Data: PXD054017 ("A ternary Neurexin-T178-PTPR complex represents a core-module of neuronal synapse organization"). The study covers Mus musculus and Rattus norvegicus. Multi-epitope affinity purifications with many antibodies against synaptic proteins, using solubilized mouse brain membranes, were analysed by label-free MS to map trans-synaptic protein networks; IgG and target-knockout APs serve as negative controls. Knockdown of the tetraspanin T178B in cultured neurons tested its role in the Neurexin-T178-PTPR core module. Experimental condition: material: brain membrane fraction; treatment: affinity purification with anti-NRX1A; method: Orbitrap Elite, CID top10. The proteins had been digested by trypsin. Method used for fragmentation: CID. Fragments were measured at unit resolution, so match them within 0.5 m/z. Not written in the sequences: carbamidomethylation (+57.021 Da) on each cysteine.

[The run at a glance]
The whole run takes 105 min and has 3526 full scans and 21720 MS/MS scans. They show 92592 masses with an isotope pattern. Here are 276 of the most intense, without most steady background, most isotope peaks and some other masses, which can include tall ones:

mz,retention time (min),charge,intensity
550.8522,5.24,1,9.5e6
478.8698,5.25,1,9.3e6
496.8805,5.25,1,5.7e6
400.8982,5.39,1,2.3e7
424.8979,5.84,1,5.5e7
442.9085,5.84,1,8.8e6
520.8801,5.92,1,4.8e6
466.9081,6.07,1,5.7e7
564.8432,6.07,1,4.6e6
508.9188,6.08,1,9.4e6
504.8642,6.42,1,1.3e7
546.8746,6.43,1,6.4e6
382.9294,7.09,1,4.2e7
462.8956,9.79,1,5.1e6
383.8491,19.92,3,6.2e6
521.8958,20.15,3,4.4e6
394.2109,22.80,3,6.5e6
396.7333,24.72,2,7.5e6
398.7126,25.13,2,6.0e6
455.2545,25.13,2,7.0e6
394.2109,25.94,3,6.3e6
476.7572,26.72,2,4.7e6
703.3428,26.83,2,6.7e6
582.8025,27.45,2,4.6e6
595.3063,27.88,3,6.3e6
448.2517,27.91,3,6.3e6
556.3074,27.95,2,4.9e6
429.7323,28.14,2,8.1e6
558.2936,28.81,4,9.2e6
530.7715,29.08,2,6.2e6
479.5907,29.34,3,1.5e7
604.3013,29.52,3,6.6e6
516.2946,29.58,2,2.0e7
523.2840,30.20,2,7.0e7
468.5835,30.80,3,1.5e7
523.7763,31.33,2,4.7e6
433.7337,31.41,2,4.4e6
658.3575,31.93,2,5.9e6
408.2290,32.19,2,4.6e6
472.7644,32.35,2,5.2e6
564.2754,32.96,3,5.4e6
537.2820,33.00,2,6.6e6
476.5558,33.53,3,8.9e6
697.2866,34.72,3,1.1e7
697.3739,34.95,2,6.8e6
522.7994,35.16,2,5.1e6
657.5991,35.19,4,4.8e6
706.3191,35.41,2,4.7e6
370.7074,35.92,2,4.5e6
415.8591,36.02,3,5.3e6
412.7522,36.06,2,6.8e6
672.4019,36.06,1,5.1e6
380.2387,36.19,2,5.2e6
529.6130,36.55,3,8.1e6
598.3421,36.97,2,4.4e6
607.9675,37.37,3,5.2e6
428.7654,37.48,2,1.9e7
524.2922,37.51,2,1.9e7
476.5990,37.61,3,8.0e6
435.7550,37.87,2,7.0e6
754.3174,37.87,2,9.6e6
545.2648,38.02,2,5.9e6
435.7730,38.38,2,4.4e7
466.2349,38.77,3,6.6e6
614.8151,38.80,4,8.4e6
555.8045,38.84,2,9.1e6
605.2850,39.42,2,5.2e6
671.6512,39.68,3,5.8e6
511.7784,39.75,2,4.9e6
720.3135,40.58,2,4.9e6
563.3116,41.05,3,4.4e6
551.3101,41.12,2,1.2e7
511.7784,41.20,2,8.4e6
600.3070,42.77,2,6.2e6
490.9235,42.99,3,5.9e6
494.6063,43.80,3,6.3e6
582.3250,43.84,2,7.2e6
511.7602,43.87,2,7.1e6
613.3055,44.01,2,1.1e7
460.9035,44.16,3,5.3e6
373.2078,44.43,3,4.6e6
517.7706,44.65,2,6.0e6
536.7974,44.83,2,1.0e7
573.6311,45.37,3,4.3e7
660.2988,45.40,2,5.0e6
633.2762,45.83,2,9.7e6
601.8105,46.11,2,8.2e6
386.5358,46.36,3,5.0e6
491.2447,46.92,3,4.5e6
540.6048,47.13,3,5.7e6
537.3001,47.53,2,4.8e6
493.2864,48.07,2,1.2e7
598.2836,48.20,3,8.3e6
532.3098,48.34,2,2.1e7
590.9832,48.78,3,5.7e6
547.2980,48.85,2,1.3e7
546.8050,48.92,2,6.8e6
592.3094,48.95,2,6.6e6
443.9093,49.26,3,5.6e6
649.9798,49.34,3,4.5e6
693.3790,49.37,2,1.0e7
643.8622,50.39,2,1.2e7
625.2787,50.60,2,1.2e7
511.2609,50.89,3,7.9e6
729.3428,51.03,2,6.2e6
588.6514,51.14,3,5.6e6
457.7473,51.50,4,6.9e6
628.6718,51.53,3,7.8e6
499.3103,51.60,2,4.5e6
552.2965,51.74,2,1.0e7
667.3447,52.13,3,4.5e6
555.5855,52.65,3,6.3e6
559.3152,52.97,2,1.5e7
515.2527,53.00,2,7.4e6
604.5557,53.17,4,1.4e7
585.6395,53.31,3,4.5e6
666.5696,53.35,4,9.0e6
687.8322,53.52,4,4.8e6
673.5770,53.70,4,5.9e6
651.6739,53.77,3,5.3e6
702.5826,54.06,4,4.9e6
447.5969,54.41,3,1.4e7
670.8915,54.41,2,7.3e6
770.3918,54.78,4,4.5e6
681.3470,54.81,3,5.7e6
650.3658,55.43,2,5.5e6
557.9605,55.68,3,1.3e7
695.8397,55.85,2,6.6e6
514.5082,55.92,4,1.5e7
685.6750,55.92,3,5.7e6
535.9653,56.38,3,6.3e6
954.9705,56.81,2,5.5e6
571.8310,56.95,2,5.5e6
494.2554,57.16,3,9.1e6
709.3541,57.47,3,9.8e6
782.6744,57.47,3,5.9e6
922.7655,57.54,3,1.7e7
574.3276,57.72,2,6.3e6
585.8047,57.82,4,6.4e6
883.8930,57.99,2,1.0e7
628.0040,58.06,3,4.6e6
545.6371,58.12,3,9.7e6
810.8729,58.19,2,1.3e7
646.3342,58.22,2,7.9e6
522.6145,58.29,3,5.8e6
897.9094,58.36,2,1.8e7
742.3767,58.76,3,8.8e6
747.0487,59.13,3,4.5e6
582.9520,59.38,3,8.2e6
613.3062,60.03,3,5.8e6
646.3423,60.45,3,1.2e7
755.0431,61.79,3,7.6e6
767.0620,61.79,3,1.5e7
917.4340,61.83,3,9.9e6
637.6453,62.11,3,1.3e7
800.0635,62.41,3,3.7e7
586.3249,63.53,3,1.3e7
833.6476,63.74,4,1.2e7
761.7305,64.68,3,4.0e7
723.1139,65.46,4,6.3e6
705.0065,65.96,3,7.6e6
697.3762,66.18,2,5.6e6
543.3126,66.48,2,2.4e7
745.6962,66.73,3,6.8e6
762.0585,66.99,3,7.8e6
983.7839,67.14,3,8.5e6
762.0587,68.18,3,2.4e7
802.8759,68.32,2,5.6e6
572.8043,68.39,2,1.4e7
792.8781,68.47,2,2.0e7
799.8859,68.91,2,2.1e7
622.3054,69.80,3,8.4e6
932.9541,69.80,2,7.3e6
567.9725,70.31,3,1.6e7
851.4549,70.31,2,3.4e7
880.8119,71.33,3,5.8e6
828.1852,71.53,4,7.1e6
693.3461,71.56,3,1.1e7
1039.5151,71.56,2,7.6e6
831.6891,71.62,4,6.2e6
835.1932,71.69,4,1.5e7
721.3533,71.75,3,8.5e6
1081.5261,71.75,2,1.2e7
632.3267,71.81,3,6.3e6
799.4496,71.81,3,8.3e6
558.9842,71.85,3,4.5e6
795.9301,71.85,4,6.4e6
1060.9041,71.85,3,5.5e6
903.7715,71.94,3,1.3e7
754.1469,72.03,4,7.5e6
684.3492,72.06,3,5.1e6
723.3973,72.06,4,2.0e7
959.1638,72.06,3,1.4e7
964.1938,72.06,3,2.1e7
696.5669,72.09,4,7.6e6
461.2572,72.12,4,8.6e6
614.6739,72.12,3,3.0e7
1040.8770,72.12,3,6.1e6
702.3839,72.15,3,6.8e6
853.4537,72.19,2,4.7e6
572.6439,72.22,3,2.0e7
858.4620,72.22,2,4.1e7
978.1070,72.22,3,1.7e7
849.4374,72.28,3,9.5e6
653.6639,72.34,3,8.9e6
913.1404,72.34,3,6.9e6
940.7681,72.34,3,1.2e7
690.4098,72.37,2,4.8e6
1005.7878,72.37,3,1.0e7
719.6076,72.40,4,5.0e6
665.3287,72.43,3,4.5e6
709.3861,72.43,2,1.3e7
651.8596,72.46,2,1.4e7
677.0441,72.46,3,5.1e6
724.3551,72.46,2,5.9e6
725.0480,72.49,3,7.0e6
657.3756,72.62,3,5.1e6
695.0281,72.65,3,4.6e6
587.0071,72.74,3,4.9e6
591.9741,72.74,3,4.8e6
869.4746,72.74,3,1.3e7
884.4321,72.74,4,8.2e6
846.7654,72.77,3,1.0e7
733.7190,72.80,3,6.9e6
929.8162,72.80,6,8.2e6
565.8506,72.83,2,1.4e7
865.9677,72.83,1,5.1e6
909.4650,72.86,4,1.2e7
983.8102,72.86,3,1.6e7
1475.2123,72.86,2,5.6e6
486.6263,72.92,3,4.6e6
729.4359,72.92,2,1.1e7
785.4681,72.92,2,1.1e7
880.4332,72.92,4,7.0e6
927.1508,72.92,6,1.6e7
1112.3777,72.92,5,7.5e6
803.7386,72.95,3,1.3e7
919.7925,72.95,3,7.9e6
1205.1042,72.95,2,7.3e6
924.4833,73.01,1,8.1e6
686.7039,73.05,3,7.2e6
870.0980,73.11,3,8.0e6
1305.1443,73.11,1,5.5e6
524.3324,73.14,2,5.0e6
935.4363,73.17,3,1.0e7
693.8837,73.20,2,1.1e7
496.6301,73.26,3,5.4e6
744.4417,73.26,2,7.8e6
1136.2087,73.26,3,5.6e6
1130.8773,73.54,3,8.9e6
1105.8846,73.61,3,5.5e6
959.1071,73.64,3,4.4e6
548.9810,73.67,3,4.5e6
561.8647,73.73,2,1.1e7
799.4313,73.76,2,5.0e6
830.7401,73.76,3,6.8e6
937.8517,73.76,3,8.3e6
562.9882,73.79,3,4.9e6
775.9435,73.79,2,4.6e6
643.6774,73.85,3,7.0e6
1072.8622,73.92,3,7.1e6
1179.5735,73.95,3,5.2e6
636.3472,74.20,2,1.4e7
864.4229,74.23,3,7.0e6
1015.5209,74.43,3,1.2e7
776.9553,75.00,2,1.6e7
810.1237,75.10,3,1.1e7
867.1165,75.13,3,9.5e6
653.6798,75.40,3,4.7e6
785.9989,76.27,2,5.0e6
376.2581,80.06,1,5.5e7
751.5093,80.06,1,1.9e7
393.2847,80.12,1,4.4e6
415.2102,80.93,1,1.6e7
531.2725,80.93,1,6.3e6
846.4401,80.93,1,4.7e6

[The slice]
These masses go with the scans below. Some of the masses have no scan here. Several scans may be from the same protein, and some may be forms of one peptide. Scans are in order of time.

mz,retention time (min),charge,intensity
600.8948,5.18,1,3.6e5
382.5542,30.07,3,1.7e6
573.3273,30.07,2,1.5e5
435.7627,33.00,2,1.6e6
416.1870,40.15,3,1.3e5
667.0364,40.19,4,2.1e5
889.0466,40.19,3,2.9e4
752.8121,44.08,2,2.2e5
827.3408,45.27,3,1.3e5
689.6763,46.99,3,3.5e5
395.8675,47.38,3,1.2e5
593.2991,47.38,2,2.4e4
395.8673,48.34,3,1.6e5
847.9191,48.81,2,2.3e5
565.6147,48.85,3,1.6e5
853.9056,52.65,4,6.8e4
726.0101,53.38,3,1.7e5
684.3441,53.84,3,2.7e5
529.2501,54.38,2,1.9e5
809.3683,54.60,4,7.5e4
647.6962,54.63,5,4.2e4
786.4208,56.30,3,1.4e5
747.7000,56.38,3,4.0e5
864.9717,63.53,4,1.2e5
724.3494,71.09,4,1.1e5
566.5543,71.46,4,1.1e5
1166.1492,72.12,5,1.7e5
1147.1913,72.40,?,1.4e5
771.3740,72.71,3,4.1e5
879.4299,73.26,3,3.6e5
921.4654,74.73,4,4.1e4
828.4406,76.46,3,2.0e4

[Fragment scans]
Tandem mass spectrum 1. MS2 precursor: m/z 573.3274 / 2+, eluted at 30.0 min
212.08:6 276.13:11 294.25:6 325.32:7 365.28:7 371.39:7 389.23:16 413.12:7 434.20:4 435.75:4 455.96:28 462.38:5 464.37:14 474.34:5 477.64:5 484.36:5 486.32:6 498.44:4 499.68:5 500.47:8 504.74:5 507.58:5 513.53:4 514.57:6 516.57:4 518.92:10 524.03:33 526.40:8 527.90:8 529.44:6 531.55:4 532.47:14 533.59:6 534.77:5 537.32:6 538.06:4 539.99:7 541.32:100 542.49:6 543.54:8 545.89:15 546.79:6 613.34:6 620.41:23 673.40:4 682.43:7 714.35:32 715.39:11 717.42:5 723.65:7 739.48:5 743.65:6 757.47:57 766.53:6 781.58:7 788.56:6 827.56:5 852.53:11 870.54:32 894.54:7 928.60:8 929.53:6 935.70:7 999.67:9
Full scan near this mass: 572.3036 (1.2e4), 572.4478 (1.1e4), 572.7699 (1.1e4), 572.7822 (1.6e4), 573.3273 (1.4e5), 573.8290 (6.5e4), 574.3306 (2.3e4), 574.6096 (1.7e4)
What each peak is: 276.13 b2, 294.25 y2, 365.28 y3, 389.23 b3, 464.37 y4, 526.40 b4, 620.41 y6, 682.43 b6, 739.48 y7-18, 757.47 y7, 781.58 b7, 852.53 b8, 870.54 y8, 999.67 b9
Interpretation: M(ox)KIHGVVAFK 99%

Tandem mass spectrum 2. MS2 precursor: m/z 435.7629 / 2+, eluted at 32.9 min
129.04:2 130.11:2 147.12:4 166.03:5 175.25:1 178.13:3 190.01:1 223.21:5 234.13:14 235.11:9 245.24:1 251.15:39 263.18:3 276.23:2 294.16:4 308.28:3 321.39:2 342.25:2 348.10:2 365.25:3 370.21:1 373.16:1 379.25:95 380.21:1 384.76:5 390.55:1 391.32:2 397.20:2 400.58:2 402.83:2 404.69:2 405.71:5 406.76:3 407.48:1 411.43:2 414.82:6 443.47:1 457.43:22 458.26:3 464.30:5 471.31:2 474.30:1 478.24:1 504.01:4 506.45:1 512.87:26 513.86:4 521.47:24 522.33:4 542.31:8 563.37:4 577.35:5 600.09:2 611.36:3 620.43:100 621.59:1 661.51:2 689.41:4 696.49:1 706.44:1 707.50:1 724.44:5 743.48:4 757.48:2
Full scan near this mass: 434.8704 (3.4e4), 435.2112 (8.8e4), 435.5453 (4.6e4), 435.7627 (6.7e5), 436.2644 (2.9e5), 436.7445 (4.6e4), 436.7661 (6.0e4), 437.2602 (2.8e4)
Compared with scan 1, the neutral mass is about 275.13 Da lighter. Shared peaks include scan 1's y2, y3, y4, y6 and y7. Shifted by that mass: scan 1's b4 to 251.15 (b2 here), b8 to 577.35 (b6 here), b9 to 724.44 (b7 here).
What each peak is: 129.04 y1-18, 147.12 y1, 223.21 a2, 234.13 b2-17, 251.15 b2, 294.16 y2, 308.28 b3, 365.25 y3, 379.25 y7^2+, 464.30 y4, 563.37 y5, 577.35 b6, 620.43 y6, 621.59 y6 isotope, 724.44 b7, 757.48 y7
Interpretation: IHGVVAFK 99%

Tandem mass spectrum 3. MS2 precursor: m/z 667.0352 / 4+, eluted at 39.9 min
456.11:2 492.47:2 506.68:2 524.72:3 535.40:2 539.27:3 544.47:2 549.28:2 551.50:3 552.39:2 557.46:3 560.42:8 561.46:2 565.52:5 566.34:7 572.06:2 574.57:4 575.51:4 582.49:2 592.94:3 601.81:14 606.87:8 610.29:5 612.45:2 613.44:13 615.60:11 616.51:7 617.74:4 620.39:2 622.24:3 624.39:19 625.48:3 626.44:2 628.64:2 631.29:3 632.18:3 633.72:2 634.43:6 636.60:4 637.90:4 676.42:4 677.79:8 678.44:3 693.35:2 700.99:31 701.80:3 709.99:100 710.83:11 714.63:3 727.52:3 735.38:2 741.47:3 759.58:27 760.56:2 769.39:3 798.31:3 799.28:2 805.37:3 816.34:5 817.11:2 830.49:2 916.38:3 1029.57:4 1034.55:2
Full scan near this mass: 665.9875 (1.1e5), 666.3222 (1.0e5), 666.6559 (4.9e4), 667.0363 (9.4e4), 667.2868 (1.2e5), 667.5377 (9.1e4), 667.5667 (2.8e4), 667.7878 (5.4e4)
What each peak is: 624.39 b11^2+, 676.42 b6, 700.99 y13-18^2+ or y19-18^3+, 709.99 y13^2+, 759.58 y14^2+, 798.31 y7, 805.37 b7
Interpretation: GKDCSQEDNNVEGLAHLM(ox)M(ox)GDQGK 99%

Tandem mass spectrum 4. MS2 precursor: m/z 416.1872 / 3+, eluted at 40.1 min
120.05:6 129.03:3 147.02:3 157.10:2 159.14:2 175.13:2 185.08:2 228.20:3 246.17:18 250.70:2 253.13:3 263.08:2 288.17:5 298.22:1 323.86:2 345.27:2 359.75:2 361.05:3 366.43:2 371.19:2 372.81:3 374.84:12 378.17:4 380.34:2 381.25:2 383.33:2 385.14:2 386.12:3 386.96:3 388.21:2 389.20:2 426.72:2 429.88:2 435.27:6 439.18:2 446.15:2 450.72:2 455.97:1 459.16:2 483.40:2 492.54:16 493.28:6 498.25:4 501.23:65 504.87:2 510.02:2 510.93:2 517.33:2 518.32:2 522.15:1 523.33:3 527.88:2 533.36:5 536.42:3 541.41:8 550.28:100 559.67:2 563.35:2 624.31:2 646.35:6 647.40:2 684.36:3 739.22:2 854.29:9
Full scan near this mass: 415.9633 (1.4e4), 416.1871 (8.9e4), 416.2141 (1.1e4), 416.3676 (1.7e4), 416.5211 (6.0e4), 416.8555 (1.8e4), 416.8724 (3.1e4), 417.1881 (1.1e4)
What each peak is: 147.02 y1, 228.20 y2-18, 246.17 y2, 374.84 b6^2+, 498.25 y4, 501.23 b8^2+, 541.41 y9-18^2+, 550.28 y9^2+, 563.35 b5, 684.36 y5
Interpretation: FN(deam)DNAWHDVK 70%; or FNDN(deam)AWHDVK 25%
The site of the modification is ambiguous.

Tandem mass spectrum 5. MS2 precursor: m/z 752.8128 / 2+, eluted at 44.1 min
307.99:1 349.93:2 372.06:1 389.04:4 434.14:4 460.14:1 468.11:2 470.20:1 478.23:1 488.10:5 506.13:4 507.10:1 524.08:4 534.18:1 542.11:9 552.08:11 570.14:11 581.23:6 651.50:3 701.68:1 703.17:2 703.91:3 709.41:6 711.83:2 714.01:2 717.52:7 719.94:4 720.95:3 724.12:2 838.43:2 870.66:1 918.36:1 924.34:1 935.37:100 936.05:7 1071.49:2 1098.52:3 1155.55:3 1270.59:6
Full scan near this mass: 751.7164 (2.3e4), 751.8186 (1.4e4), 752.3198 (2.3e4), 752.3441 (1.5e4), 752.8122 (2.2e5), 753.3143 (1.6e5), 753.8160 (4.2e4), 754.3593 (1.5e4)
What each peak is: 349.93 b3, 389.04 b4-18, 434.14 y3, 542.11 a5, 552.08 b5-18, 570.14 b5, 581.23 y4, 709.41 y5, 838.43 y6, 924.34 b8, 935.37 y7, 1071.49 b9, 1098.52 y8, 1155.55 y9, 1270.59 y10
Interpretation: SM(ox)DGYPEQFCVR 99%

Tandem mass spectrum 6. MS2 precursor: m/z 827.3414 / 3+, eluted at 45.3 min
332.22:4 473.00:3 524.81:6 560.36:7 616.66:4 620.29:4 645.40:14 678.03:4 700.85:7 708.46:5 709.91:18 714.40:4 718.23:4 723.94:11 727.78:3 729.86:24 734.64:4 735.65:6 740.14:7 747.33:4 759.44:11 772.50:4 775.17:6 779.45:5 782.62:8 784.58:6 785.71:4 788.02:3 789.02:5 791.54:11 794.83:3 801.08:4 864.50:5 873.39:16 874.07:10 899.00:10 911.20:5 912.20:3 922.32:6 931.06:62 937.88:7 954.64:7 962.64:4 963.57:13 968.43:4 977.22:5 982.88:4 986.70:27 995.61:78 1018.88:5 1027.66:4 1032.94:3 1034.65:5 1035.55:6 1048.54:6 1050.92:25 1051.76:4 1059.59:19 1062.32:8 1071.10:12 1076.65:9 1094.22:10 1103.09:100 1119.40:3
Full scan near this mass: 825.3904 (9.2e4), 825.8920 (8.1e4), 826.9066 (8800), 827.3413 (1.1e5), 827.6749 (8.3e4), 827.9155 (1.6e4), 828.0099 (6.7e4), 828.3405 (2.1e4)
Compared with scan 3, the neutral mass is about 185.11 Da lighter. Shared peaks include scan 3's y13^2+ and y14^2+. Shifted by that mass: that scan's b7 to 620.29 (b5 here).
What each peak is: 332.22 y3, 620.29 b5, 645.40 y12^2+, 709.91 y13^2+, 718.23 b6-17, 729.86 y20-18^3+, 759.44 y14^2+, 873.39 y16^2+, 931.06 y17^2+, 986.70 y18-18^2+, 995.61 y18^2+, 1048.54 y9, 1050.92 y19-17^2+ or y19-18^2+, 1059.59 y19^2+, 1062.32 b9, 1094.22 y20-18^2+, 1103.09 y20^2+, 1119.40 y10
Interpretation: DCSQEDNNVEGLAHLM(ox)M(ox)GDQGK 99%

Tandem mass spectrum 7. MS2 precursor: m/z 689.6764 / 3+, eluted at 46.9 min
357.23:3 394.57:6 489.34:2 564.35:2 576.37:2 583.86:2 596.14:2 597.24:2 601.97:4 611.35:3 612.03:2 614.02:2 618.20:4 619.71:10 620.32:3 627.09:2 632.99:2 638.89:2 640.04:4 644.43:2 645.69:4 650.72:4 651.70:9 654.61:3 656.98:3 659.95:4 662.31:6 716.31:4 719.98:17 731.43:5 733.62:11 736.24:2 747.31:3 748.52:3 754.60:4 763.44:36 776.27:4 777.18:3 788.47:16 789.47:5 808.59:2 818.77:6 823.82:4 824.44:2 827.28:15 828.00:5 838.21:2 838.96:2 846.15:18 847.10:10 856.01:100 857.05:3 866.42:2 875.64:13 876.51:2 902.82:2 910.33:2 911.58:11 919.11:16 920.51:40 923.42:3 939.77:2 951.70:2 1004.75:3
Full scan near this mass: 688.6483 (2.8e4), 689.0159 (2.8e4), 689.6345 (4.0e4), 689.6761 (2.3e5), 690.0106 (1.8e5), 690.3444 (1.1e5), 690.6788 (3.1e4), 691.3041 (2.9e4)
What each peak is: 357.23 b4, 576.37 y9^2+, 619.71 y10^2+, 651.70 y17^3+, 716.31 b8, 719.98 y12^2+, 763.44 y13^2+, 788.47 y6, 789.47 y6 isotope, 827.28 y14^2+, 856.01 y15^2+, 911.58 y16-18^2+, 920.51 y16^2+
Interpretation: GGLEGQSSISM(ox)TDPQFLKR 99%

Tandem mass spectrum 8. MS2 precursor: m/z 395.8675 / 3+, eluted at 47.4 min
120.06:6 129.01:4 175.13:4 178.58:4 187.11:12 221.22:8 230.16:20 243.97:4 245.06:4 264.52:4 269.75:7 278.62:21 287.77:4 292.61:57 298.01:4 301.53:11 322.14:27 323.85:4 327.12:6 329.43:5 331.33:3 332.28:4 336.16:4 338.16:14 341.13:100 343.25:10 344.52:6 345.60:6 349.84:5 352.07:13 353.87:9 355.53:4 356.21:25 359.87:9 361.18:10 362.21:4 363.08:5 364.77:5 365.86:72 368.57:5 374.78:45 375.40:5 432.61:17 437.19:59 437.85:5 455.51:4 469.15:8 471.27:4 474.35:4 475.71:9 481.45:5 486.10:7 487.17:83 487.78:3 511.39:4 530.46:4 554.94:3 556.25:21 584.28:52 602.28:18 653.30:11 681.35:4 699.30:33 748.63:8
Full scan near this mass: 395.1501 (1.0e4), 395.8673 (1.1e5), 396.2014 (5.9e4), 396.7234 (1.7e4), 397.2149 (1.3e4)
What each peak is: 120.06 immonium F, 175.13 y1, 230.16 b2, 292.61 y4^2+ or b6-18^2+, 301.53 b6^2+, 322.14 y2, 341.13 y5-18^2+, 356.21 b4-18, 432.61 b8^2+, 437.19 y3, 487.17 b5, 584.28 y4, 602.28 b6, 699.30 y5
Interpretation: KTGSIS(fo)FDFR 90%

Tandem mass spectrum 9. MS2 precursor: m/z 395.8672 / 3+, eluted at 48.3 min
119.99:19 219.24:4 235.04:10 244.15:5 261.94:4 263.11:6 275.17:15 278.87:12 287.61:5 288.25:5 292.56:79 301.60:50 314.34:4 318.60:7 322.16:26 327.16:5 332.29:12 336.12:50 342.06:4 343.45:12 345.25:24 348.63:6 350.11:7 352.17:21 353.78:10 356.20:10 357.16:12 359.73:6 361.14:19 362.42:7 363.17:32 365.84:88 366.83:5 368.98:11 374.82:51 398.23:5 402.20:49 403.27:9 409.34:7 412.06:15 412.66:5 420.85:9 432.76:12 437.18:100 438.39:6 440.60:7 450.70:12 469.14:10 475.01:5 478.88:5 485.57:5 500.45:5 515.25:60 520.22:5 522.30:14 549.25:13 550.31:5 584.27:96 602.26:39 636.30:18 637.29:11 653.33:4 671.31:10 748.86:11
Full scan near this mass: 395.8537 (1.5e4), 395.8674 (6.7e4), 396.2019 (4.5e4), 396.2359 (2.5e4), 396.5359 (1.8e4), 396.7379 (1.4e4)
What each peak is: no assignments
Interpretation: unknown

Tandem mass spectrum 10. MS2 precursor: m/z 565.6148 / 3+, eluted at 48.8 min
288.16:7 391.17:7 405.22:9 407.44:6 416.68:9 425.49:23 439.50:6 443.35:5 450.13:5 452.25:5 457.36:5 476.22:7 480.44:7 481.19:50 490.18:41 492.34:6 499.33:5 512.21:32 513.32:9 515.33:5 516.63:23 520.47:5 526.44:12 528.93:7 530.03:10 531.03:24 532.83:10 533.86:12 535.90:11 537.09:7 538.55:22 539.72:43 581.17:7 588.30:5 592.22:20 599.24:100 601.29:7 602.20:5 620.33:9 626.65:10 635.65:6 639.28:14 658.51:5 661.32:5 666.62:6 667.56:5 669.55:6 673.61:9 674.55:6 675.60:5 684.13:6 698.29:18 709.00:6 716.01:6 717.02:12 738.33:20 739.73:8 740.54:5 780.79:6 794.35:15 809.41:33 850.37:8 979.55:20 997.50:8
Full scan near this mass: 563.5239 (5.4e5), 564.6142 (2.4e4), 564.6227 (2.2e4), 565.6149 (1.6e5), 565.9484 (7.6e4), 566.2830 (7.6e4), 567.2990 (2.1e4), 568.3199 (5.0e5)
What each peak is: 405.22 b7^2+, 490.18 b9-18^2+, 499.33 b9^2+, 512.21 y4, 513.32 y4 isotope, 539.72 b10-18^2+, 592.22 b11^2+, 599.24 y5, 639.28 b5, 698.29 y6, 738.33 b6, 809.41 b7, 997.50 b9
Interpretation: (pyro)-QIREEVASTVSSSYR 99%

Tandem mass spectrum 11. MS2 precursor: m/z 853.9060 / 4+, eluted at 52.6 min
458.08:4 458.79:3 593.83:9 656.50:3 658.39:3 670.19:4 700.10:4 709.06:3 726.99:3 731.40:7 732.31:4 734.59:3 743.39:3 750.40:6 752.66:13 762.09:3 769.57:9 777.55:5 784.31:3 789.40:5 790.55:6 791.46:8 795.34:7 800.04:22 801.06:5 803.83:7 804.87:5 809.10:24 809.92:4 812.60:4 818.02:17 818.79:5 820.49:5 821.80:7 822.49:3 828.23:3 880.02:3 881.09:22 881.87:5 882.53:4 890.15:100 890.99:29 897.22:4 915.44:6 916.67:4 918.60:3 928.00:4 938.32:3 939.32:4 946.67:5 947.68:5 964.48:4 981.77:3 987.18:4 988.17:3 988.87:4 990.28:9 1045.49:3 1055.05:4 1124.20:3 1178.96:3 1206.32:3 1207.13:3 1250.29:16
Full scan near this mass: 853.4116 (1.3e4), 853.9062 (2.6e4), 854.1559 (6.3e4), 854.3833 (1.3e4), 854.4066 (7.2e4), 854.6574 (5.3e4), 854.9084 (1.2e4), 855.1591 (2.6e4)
What each peak is: 593.83 y17^3+, 731.40 y6, 732.31 y6 isotope, 769.57 y14^2+, 809.10 b16-18^2+, 818.02 b16^2+, 881.09 y17-18^2+, 890.15 y17^2+, 915.44 y8, 946.67 y18^2+, 990.28 y19^2+
Interpretation: SFSSGLQHSLSSSESLPGSPTHSLSPSPTTPCR 90%

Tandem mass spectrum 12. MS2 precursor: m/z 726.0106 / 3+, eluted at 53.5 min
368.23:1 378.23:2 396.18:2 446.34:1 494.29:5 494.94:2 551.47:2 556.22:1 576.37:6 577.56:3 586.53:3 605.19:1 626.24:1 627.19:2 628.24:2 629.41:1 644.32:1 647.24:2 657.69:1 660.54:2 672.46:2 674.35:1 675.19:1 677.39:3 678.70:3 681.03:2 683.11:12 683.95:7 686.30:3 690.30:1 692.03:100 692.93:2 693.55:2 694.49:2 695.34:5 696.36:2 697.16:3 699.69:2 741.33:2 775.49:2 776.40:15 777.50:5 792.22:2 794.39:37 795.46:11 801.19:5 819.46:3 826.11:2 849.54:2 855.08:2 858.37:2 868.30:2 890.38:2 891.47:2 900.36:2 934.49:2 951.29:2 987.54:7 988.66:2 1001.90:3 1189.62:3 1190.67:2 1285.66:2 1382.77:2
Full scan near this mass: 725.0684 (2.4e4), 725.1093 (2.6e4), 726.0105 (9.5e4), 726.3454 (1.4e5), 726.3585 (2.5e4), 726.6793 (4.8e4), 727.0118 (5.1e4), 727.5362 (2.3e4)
What each peak is: 494.29 y7^2+, 494.94 b9^2+, 551.47 y8^2+, 576.37 y4, 677.39 b6-18, 683.11 y11-18^2+, 686.30 y5-18, 692.03 y11^2+, 695.34 b6, 696.36 b6 isotope, 741.33 y12^2+, 776.40 b7-18, 777.50 b7-18 isotope, 794.39 b7, 795.46 b7 isotope, 801.19 b14^2+, 987.54 y7, 1189.62 b11, 1190.67 b11 isotope, 1285.66 y10
Interpretation: HTPETEVPPSNPWQNWTR 99%

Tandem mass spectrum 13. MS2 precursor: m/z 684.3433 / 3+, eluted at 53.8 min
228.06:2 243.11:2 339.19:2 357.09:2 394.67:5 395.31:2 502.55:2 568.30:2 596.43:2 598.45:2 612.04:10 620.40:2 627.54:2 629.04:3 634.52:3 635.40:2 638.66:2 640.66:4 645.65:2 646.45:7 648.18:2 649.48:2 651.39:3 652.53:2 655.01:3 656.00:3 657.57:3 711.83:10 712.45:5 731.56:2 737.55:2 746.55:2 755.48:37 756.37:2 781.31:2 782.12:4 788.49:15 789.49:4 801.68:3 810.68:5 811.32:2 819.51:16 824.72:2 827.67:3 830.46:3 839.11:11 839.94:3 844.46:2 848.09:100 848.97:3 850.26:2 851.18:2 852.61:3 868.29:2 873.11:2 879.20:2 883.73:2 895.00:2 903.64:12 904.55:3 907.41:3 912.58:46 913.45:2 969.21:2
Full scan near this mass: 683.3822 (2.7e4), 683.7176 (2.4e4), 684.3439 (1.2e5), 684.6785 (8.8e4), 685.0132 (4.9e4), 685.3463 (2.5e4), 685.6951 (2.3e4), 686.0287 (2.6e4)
Relative to scan 7, the neutral mass is about 16.00 Da lighter. Recurring here: that scan's b4 and y6. Shifted by that mass, divided by the ion's charge: scan 7's y10^2+ to 612.04, y12^2+ to 711.83, y13^2+ to 755.48, y14^2+ to 819.51, y15^2+ to 848.09.
What each peak is: 357.09 b4, 612.04 y10^2+, 711.83 y12^2+, 755.48 y13^2+, 788.49 y6, 789.49 y6 isotope, 819.51 y14^2+, 839.11 y15-18^2+, 848.09 y15^2+, 903.64 y7, 904.55 y7 isotope, 912.58 y16^2+, 969.21 y17^2+
Interpretation: GGLEGQSSISMTDPQFLKR 99%

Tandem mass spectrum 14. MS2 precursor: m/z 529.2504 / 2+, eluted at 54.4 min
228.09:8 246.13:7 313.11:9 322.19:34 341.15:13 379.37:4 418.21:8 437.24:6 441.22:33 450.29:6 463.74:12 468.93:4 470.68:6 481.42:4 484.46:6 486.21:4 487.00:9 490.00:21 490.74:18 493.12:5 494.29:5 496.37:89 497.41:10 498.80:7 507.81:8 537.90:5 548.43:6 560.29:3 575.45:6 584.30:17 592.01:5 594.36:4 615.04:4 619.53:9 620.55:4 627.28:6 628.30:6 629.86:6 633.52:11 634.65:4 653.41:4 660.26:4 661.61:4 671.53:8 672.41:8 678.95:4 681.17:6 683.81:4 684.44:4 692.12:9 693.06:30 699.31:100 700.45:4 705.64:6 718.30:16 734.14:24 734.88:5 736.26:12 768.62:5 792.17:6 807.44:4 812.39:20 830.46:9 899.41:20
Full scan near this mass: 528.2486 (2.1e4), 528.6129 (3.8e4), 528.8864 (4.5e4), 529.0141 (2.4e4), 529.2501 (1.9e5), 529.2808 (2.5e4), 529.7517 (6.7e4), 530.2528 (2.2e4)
Relative to scan 8, this peptide measures about 128.09 Da lighter. Shared peaks include scan 8's y2, y3, y4 and y5.
What each peak is: 228.09 b3-18, 246.13 b3, 322.19 y2, 341.15 b4-18, 437.24 y3, 441.22 y7-18^2+, 584.30 y4, 699.31 y5, 700.45 y5 isotope, 718.30 b7-18, 736.26 b7, 812.39 y6, 899.41 y7
Interpretation: TGSIS(fo)FDFR 90%

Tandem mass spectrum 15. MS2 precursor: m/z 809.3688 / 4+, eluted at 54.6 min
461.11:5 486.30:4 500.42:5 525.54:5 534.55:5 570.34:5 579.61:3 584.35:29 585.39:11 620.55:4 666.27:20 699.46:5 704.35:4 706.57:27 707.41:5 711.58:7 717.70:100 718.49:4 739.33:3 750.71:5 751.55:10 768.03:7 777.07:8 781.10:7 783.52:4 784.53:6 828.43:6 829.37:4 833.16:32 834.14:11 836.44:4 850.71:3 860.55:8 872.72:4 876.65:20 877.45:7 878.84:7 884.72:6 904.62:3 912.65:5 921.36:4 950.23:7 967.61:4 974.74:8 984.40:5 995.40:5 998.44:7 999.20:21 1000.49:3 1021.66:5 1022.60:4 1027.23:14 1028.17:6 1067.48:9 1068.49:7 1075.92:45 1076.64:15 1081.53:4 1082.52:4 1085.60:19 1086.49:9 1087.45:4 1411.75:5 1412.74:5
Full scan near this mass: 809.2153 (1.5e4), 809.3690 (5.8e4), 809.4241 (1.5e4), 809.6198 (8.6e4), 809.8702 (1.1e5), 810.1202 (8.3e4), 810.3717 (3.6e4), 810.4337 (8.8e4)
What each peak is: 584.35 y5, 585.39 y5 isotope, 666.27 y17^3+, 699.46 y6, 706.57 y11^2+, 717.70 y19^3+, 777.07 b14-18^2+, 833.16 y14^2+, 836.44 y7, 876.65 y15^2+, 912.65 b17^2+, 984.40 b8, 1027.23 y18^2+, 1067.48 b9-18, 1075.92 y19^2+, 1085.60 b9, 1086.49 b9 isotope, 1411.75 y11, 1412.74 y11 isotope
Interpretation: DHM(ox)KEPTETPGPFSPGVPWEYHDPTPNR 99%

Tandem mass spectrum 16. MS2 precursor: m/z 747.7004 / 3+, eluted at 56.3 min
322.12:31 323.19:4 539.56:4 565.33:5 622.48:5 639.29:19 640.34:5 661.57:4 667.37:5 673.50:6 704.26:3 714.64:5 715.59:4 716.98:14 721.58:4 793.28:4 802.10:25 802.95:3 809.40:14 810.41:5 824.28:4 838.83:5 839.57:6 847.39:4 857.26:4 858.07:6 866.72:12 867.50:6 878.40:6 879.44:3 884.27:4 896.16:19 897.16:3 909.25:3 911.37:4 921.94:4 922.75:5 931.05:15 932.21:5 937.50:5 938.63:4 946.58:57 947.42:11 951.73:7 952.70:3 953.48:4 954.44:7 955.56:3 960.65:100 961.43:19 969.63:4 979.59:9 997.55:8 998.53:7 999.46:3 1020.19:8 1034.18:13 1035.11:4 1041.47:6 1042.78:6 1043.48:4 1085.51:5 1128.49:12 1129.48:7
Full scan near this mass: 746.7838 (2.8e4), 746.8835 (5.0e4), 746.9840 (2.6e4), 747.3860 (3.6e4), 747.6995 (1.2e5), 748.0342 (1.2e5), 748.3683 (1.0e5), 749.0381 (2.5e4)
Compared with scan 10, the neutral mass is about 546.26 Da heavier. Shared peaks include scan 10's b5, b7 and b9.
What each peak is: 322.12 y2, 565.33 y4, 639.29 b5, 640.34 b5 isotope, 673.50 y11^2+, 716.98 y12^2+, 802.10 y14^2+, 809.40 b7, 810.41 b7 isotope, 866.72 y15^2+, 878.40 b8-18, 896.16 b16^2+, 931.05 y16^2+, 953.48 y7-18, 954.44 y7-17, 955.56 y7-17 isotope, 960.65 b17^2+, 997.55 b9, 1034.18 b18^2+, 1041.47 y8-17, 1128.49 y9-17, 1129.48 y9-17 isotope
Interpretation: (pyro)-QIREEVASTVSSSYRNEFR 99%

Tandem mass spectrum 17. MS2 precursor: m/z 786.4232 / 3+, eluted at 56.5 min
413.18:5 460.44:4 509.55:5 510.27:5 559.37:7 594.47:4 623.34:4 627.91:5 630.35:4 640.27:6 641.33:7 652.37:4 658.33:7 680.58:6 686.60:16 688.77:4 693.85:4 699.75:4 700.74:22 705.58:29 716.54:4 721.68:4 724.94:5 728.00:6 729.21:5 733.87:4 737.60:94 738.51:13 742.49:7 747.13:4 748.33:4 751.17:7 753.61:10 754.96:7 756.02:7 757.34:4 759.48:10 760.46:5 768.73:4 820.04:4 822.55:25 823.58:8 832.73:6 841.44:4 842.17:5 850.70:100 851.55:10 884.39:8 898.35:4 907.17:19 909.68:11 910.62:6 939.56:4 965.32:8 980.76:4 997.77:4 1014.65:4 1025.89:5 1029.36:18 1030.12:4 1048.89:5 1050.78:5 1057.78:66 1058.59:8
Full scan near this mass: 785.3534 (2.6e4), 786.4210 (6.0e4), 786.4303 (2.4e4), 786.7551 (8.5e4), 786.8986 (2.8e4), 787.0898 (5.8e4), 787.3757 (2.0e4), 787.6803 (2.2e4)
What each peak is: 658.33 b6, 686.60 y19^3+, 705.58 y20^3+, 737.60 y14^2+, 759.48 b14-18^2+, 822.55 y8, 823.58 y8 isotope, 850.70 y16^2+, 884.39 b8, 907.17 y17^2+ or b17-18^2+, 909.68 y9, 910.62 y9 isotope, 1029.36 y19^2+, 1057.78 y20^2+
Interpretation: DQGPM(ox)LPEPPKNQSPVVLGPIK 99%

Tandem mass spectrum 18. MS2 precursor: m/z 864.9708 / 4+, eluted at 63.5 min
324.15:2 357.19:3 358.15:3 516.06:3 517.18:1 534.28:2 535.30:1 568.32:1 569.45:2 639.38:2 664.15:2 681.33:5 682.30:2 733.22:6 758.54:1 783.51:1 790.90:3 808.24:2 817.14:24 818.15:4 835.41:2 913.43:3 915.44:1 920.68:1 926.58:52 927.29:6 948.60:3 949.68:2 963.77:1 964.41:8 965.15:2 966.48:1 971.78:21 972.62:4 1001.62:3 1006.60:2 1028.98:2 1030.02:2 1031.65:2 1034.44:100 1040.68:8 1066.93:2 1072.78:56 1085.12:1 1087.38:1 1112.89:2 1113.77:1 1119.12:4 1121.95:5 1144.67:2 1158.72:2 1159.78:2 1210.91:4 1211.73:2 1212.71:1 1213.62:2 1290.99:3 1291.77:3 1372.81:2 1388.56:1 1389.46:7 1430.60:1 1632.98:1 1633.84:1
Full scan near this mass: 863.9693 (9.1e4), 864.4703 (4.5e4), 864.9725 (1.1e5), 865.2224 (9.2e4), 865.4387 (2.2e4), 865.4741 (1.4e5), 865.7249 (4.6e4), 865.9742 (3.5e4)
What each peak is: 357.19 y3, 358.15 b3, 569.45 y5, 681.33 b6, 682.30 b6 isotope, 733.22 y14^2+, 790.90 y23^3+, 817.14 y16^2+, 926.58 y27^3+, 971.78 y19^2+, 1001.62 y29^3+, 1034.44 b30^3+, 1121.95 y22^2+, 1290.99 y25^2+
Interpretation: NQDPIIPVPLKGQDPLVPAPTKDQGPTAPDPLK 90%

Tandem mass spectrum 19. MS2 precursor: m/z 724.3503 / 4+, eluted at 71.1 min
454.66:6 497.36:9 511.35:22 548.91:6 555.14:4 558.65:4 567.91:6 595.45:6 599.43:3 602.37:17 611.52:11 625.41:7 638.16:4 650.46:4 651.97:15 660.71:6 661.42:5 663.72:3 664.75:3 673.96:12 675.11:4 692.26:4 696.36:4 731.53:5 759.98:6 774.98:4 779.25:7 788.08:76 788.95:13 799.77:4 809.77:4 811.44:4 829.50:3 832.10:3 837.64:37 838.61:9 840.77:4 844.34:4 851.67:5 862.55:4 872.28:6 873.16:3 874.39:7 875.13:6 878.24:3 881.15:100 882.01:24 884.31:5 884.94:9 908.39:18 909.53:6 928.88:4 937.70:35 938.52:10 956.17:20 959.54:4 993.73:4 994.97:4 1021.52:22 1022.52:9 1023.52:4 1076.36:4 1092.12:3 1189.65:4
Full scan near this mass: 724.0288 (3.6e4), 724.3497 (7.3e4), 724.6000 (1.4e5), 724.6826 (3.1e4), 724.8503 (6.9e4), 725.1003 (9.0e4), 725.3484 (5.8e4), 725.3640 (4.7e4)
What each peak is: 511.35 b8^2+, 599.43 y5, 611.52 b10^2+, 673.96 y11^2+, 731.53 y12^2+, 774.98 b13^2+, 788.08 y13^2+, 837.64 y14^2+, 881.15 y15^2+, 908.39 b7, 909.53 b7 isotope, 937.70 y16^2+, 959.54 y8, 1021.52 b8, 1022.52 b8 isotope, 1092.12 b18^2+
Interpretation: CFRGEEEIISVLDYSHCSLQQVPK 99%

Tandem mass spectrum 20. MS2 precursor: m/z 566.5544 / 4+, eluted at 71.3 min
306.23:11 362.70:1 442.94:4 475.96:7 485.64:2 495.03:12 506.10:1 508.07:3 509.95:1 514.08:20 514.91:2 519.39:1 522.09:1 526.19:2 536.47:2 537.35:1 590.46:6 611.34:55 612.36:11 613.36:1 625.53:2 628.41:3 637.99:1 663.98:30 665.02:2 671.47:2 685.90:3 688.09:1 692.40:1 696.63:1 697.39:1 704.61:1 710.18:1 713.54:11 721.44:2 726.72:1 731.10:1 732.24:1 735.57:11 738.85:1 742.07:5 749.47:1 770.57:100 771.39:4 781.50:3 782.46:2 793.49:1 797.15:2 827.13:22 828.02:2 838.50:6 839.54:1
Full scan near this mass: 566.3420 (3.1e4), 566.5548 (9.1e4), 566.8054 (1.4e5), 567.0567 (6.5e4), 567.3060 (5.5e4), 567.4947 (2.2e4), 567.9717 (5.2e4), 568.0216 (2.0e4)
What each peak is: 306.23 y5^2+, 495.03 b13^3+, 514.08 y4 or b14^3+, 611.34 y5, 612.36 y5 isotope, 663.98 b11^2+, 671.47 y13^2+, 713.54 b12^2+, 742.07 b13^2+, 770.57 b14^2+, 781.50 y7, 782.46 y7 isotope, 827.13 b15^2+, 838.50 y8, 839.54 y8 isotope
Interpretation: RRDM(ox)TVFSGLFVGGLPPELR 90%

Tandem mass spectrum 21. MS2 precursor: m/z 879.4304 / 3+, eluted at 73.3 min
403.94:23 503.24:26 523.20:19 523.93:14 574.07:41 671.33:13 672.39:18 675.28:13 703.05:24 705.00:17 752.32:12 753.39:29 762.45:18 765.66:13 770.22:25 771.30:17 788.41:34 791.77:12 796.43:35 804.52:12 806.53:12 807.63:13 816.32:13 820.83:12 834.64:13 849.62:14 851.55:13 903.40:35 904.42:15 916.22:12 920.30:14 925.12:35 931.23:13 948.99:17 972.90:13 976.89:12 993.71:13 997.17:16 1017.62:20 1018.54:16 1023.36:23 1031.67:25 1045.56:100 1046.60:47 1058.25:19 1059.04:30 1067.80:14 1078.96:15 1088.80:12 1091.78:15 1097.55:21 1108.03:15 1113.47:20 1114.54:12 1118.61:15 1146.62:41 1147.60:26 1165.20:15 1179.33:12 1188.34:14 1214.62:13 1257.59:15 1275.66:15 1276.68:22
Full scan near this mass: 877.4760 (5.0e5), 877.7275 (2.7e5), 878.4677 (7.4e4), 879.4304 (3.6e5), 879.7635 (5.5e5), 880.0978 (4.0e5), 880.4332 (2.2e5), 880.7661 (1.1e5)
What each peak is: 503.24 b4, 574.07 y10^2+ or b5, 675.28 b6, 762.45 y13^2+, 788.41 b7, 796.43 b14^2+, 903.40 b8, 904.42 b8 isotope, 925.12 y16^2+, 1017.62 b18-18^2+, 1045.56 y9, 1046.60 y9 isotope, 1067.80 y19^2+, 1113.47 b10, 1114.54 b10 isotope, 1146.62 y10, 1147.60 y10 isotope, 1214.62 b11, 1275.66 y11
Interpretation: CENVATLDPITFETPESFIS(fo)LPK 40%; or CENVATLDPITFETPES(fo)FISLPK 40%
The site of the modification is ambiguous.

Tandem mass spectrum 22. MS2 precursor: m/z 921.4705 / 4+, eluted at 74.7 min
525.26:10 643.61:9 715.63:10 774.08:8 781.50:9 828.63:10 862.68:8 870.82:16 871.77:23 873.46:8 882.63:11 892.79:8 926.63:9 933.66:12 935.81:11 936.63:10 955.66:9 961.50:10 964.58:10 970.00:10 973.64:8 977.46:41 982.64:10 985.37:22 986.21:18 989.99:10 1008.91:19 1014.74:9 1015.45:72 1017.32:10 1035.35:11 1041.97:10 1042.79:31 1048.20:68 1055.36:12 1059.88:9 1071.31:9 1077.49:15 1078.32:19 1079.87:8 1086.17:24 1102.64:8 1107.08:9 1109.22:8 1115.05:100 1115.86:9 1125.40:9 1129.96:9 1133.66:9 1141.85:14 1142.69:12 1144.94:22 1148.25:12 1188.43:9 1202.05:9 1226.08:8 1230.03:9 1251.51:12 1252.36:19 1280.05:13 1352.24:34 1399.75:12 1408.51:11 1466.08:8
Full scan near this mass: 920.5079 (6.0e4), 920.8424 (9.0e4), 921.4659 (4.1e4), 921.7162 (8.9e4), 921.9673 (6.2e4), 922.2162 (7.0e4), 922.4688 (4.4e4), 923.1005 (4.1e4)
What each peak is: 525.26 b6-17, 882.63 y24^3+, 964.58 b10-17, 977.46 y27^3+, 985.37 y17^2+, 1041.97 y18^2+, 1048.20 y29^3+, 1077.49 y19^2+, 1115.05 y31^3+, 1251.51 y22^2+, 1280.05 y23^2+
Interpretation: NGAVSLVINLGSGAFEALVEPVN(deam)GKFNDNAWHDVK 65%; or NGAVSLVINLGSGAFEALVEPVNGKFNDNAWHDVK at M+1 5%; or NGAVSLVINLGSGAFEALVEPVNGKFN(deam)DNAWHDVK 5%

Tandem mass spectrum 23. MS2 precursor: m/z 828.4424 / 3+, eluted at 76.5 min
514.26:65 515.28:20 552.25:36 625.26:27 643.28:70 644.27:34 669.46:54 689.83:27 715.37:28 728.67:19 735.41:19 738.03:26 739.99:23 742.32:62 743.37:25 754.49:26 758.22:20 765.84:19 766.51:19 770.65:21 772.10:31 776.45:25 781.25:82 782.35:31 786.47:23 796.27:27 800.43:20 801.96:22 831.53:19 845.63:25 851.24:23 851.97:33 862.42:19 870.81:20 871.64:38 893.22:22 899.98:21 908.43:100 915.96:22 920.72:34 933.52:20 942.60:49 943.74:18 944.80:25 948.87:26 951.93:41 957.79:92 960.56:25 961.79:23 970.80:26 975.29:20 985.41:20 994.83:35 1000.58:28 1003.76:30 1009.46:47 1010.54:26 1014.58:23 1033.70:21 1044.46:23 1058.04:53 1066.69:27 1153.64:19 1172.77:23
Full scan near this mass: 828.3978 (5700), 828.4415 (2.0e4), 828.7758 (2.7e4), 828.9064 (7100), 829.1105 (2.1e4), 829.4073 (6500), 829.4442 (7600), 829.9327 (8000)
What each peak is: 514.26 y5, 515.28 y5 isotope, 552.25 b6-18, 625.26 y6-18, 643.28 y6, 644.27 y6 isotope, 715.37 b15^2+, 738.03 y15^2+, 742.32 y7, 743.37 y7 isotope, 862.42 b18-18^2+, 871.64 b18^2+, 908.43 y18^2+ or y9-18, 957.79 y19^2+, 985.41 b20^2+, 1009.46 b10, 1010.54 b10 isotope, 1058.04 y21^2+, 1153.64 b12
Interpretation: (fo)-NGAVSLVINLGSGAFEALVEPVNGK 25%; or NGAVS(fo)LVINLGSGAFEALVEPVNGK 10%
The site of the modification is ambiguous.

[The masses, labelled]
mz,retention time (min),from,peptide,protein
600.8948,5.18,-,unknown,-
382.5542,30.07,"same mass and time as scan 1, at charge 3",M(ox)KIHGVVAFK,Nrxn1
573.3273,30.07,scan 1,M(ox)KIHGVVAFK,Nrxn1
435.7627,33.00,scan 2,IHGVVAFK,Nrxn1
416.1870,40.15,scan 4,FN(deam)DNAWHDVK (site uncertain),Nrxn1 (or a close relative)
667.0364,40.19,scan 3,GKDCSQEDNNVEGLAHLM(ox)M(ox)GDQGK,Nrxn1
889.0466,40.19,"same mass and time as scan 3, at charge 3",GKDCSQEDNNVEGLAHLM(ox)M(ox)GDQGK,Nrxn1
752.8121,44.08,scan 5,SM(ox)DGYPEQFCVR,Lrrc7
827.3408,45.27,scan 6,DCSQEDNNVEGLAHLM(ox)M(ox)GDQGK,Nrxn1
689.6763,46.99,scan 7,GGLEGQSSISM(ox)TDPQFLKR,Lrrc7
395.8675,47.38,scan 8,KTGSIS(fo)FDFR,Nrxn1
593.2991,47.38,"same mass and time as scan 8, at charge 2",KTGSIS(fo)FDFR,Nrxn1
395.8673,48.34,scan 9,unknown,-
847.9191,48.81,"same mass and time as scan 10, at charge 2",(pyro)-QIREEVASTVSSSYR,Map6
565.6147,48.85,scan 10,(pyro)-QIREEVASTVSSSYR,Map6
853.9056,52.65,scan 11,SFSSGLQHSLSSSESLPGSPTHSLSPSPTTPCR,Mast3
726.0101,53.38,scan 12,HTPETEVPPSNPWQNWTR,Lrrc7
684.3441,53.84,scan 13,GGLEGQSSISMTDPQFLKR,Lrrc7
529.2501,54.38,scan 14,TGSIS(fo)FDFR,Nrxn1
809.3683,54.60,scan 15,DHM(ox)KEPTETPGPFSPGVPWEYHDPTPNR,Lrrc7
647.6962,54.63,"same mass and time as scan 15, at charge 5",DHM(ox)KEPTETPGPFSPGVPWEYHDPTPNR,Lrrc7
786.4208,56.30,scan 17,DQGPM(ox)LPEPPKNQSPVVLGPIK,Map6
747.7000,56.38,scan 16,(pyro)-QIREEVASTVSSSYRNEFR,Map6
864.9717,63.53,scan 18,NQDPIIPVPLKGQDPLVPAPTKDQGPTAPDPLK,Map6
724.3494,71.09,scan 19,CFRGEEEIISVLDYSHCSLQQVPK,Lrrc7
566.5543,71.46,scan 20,RRDM(ox)TVFSGLFVGGLPPELR,Nrxn1
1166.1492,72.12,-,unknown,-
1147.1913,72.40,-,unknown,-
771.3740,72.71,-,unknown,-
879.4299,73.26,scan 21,CENVATLDPITFETPESFIS(fo)LPK (only a guess),"Nrxn1, if the peptide is right"
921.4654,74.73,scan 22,NGAVSLVINLGSGAFEALVEPVN(deam)GKFNDNAWHDVK (uncertain),"Nrxn1, if the peptide is right"
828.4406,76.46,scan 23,(fo)-NGAVSLVINLGSGAFEALVEPVNGK (only a guess),"Nrxn1, if the peptide is right"

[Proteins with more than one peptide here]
- Scans 1, 2, 3, 4, 6, 8, 14 and 20: 8 peptides of Neurexin-1 (Nrxn1, Q9CS84). These scans cover residues 144-163, 252-275, 362-371, 470-479 and 507-516 of its 1514 residues. 1 of the peptides could also come from a close relative. Scans 21, 22 and 23 may belong here too.
- Scans 5, 7, 12, 13, 15 and 19: 5 peptides of Leucine-rich repeat-containing protein 7 (Lrrc7, Q80TE7). These scans cover residues 16-39, 830-847, 876-903, 1150-1168 and 1392-1403 of its 1490 residues.
- Scans 10, 16, 17 and 18: 4 peptides of Microtubule-associated protein 6 (Map6, Q7TSJ2). These scans cover residues 417-435 and 819-873 of its 906 residues.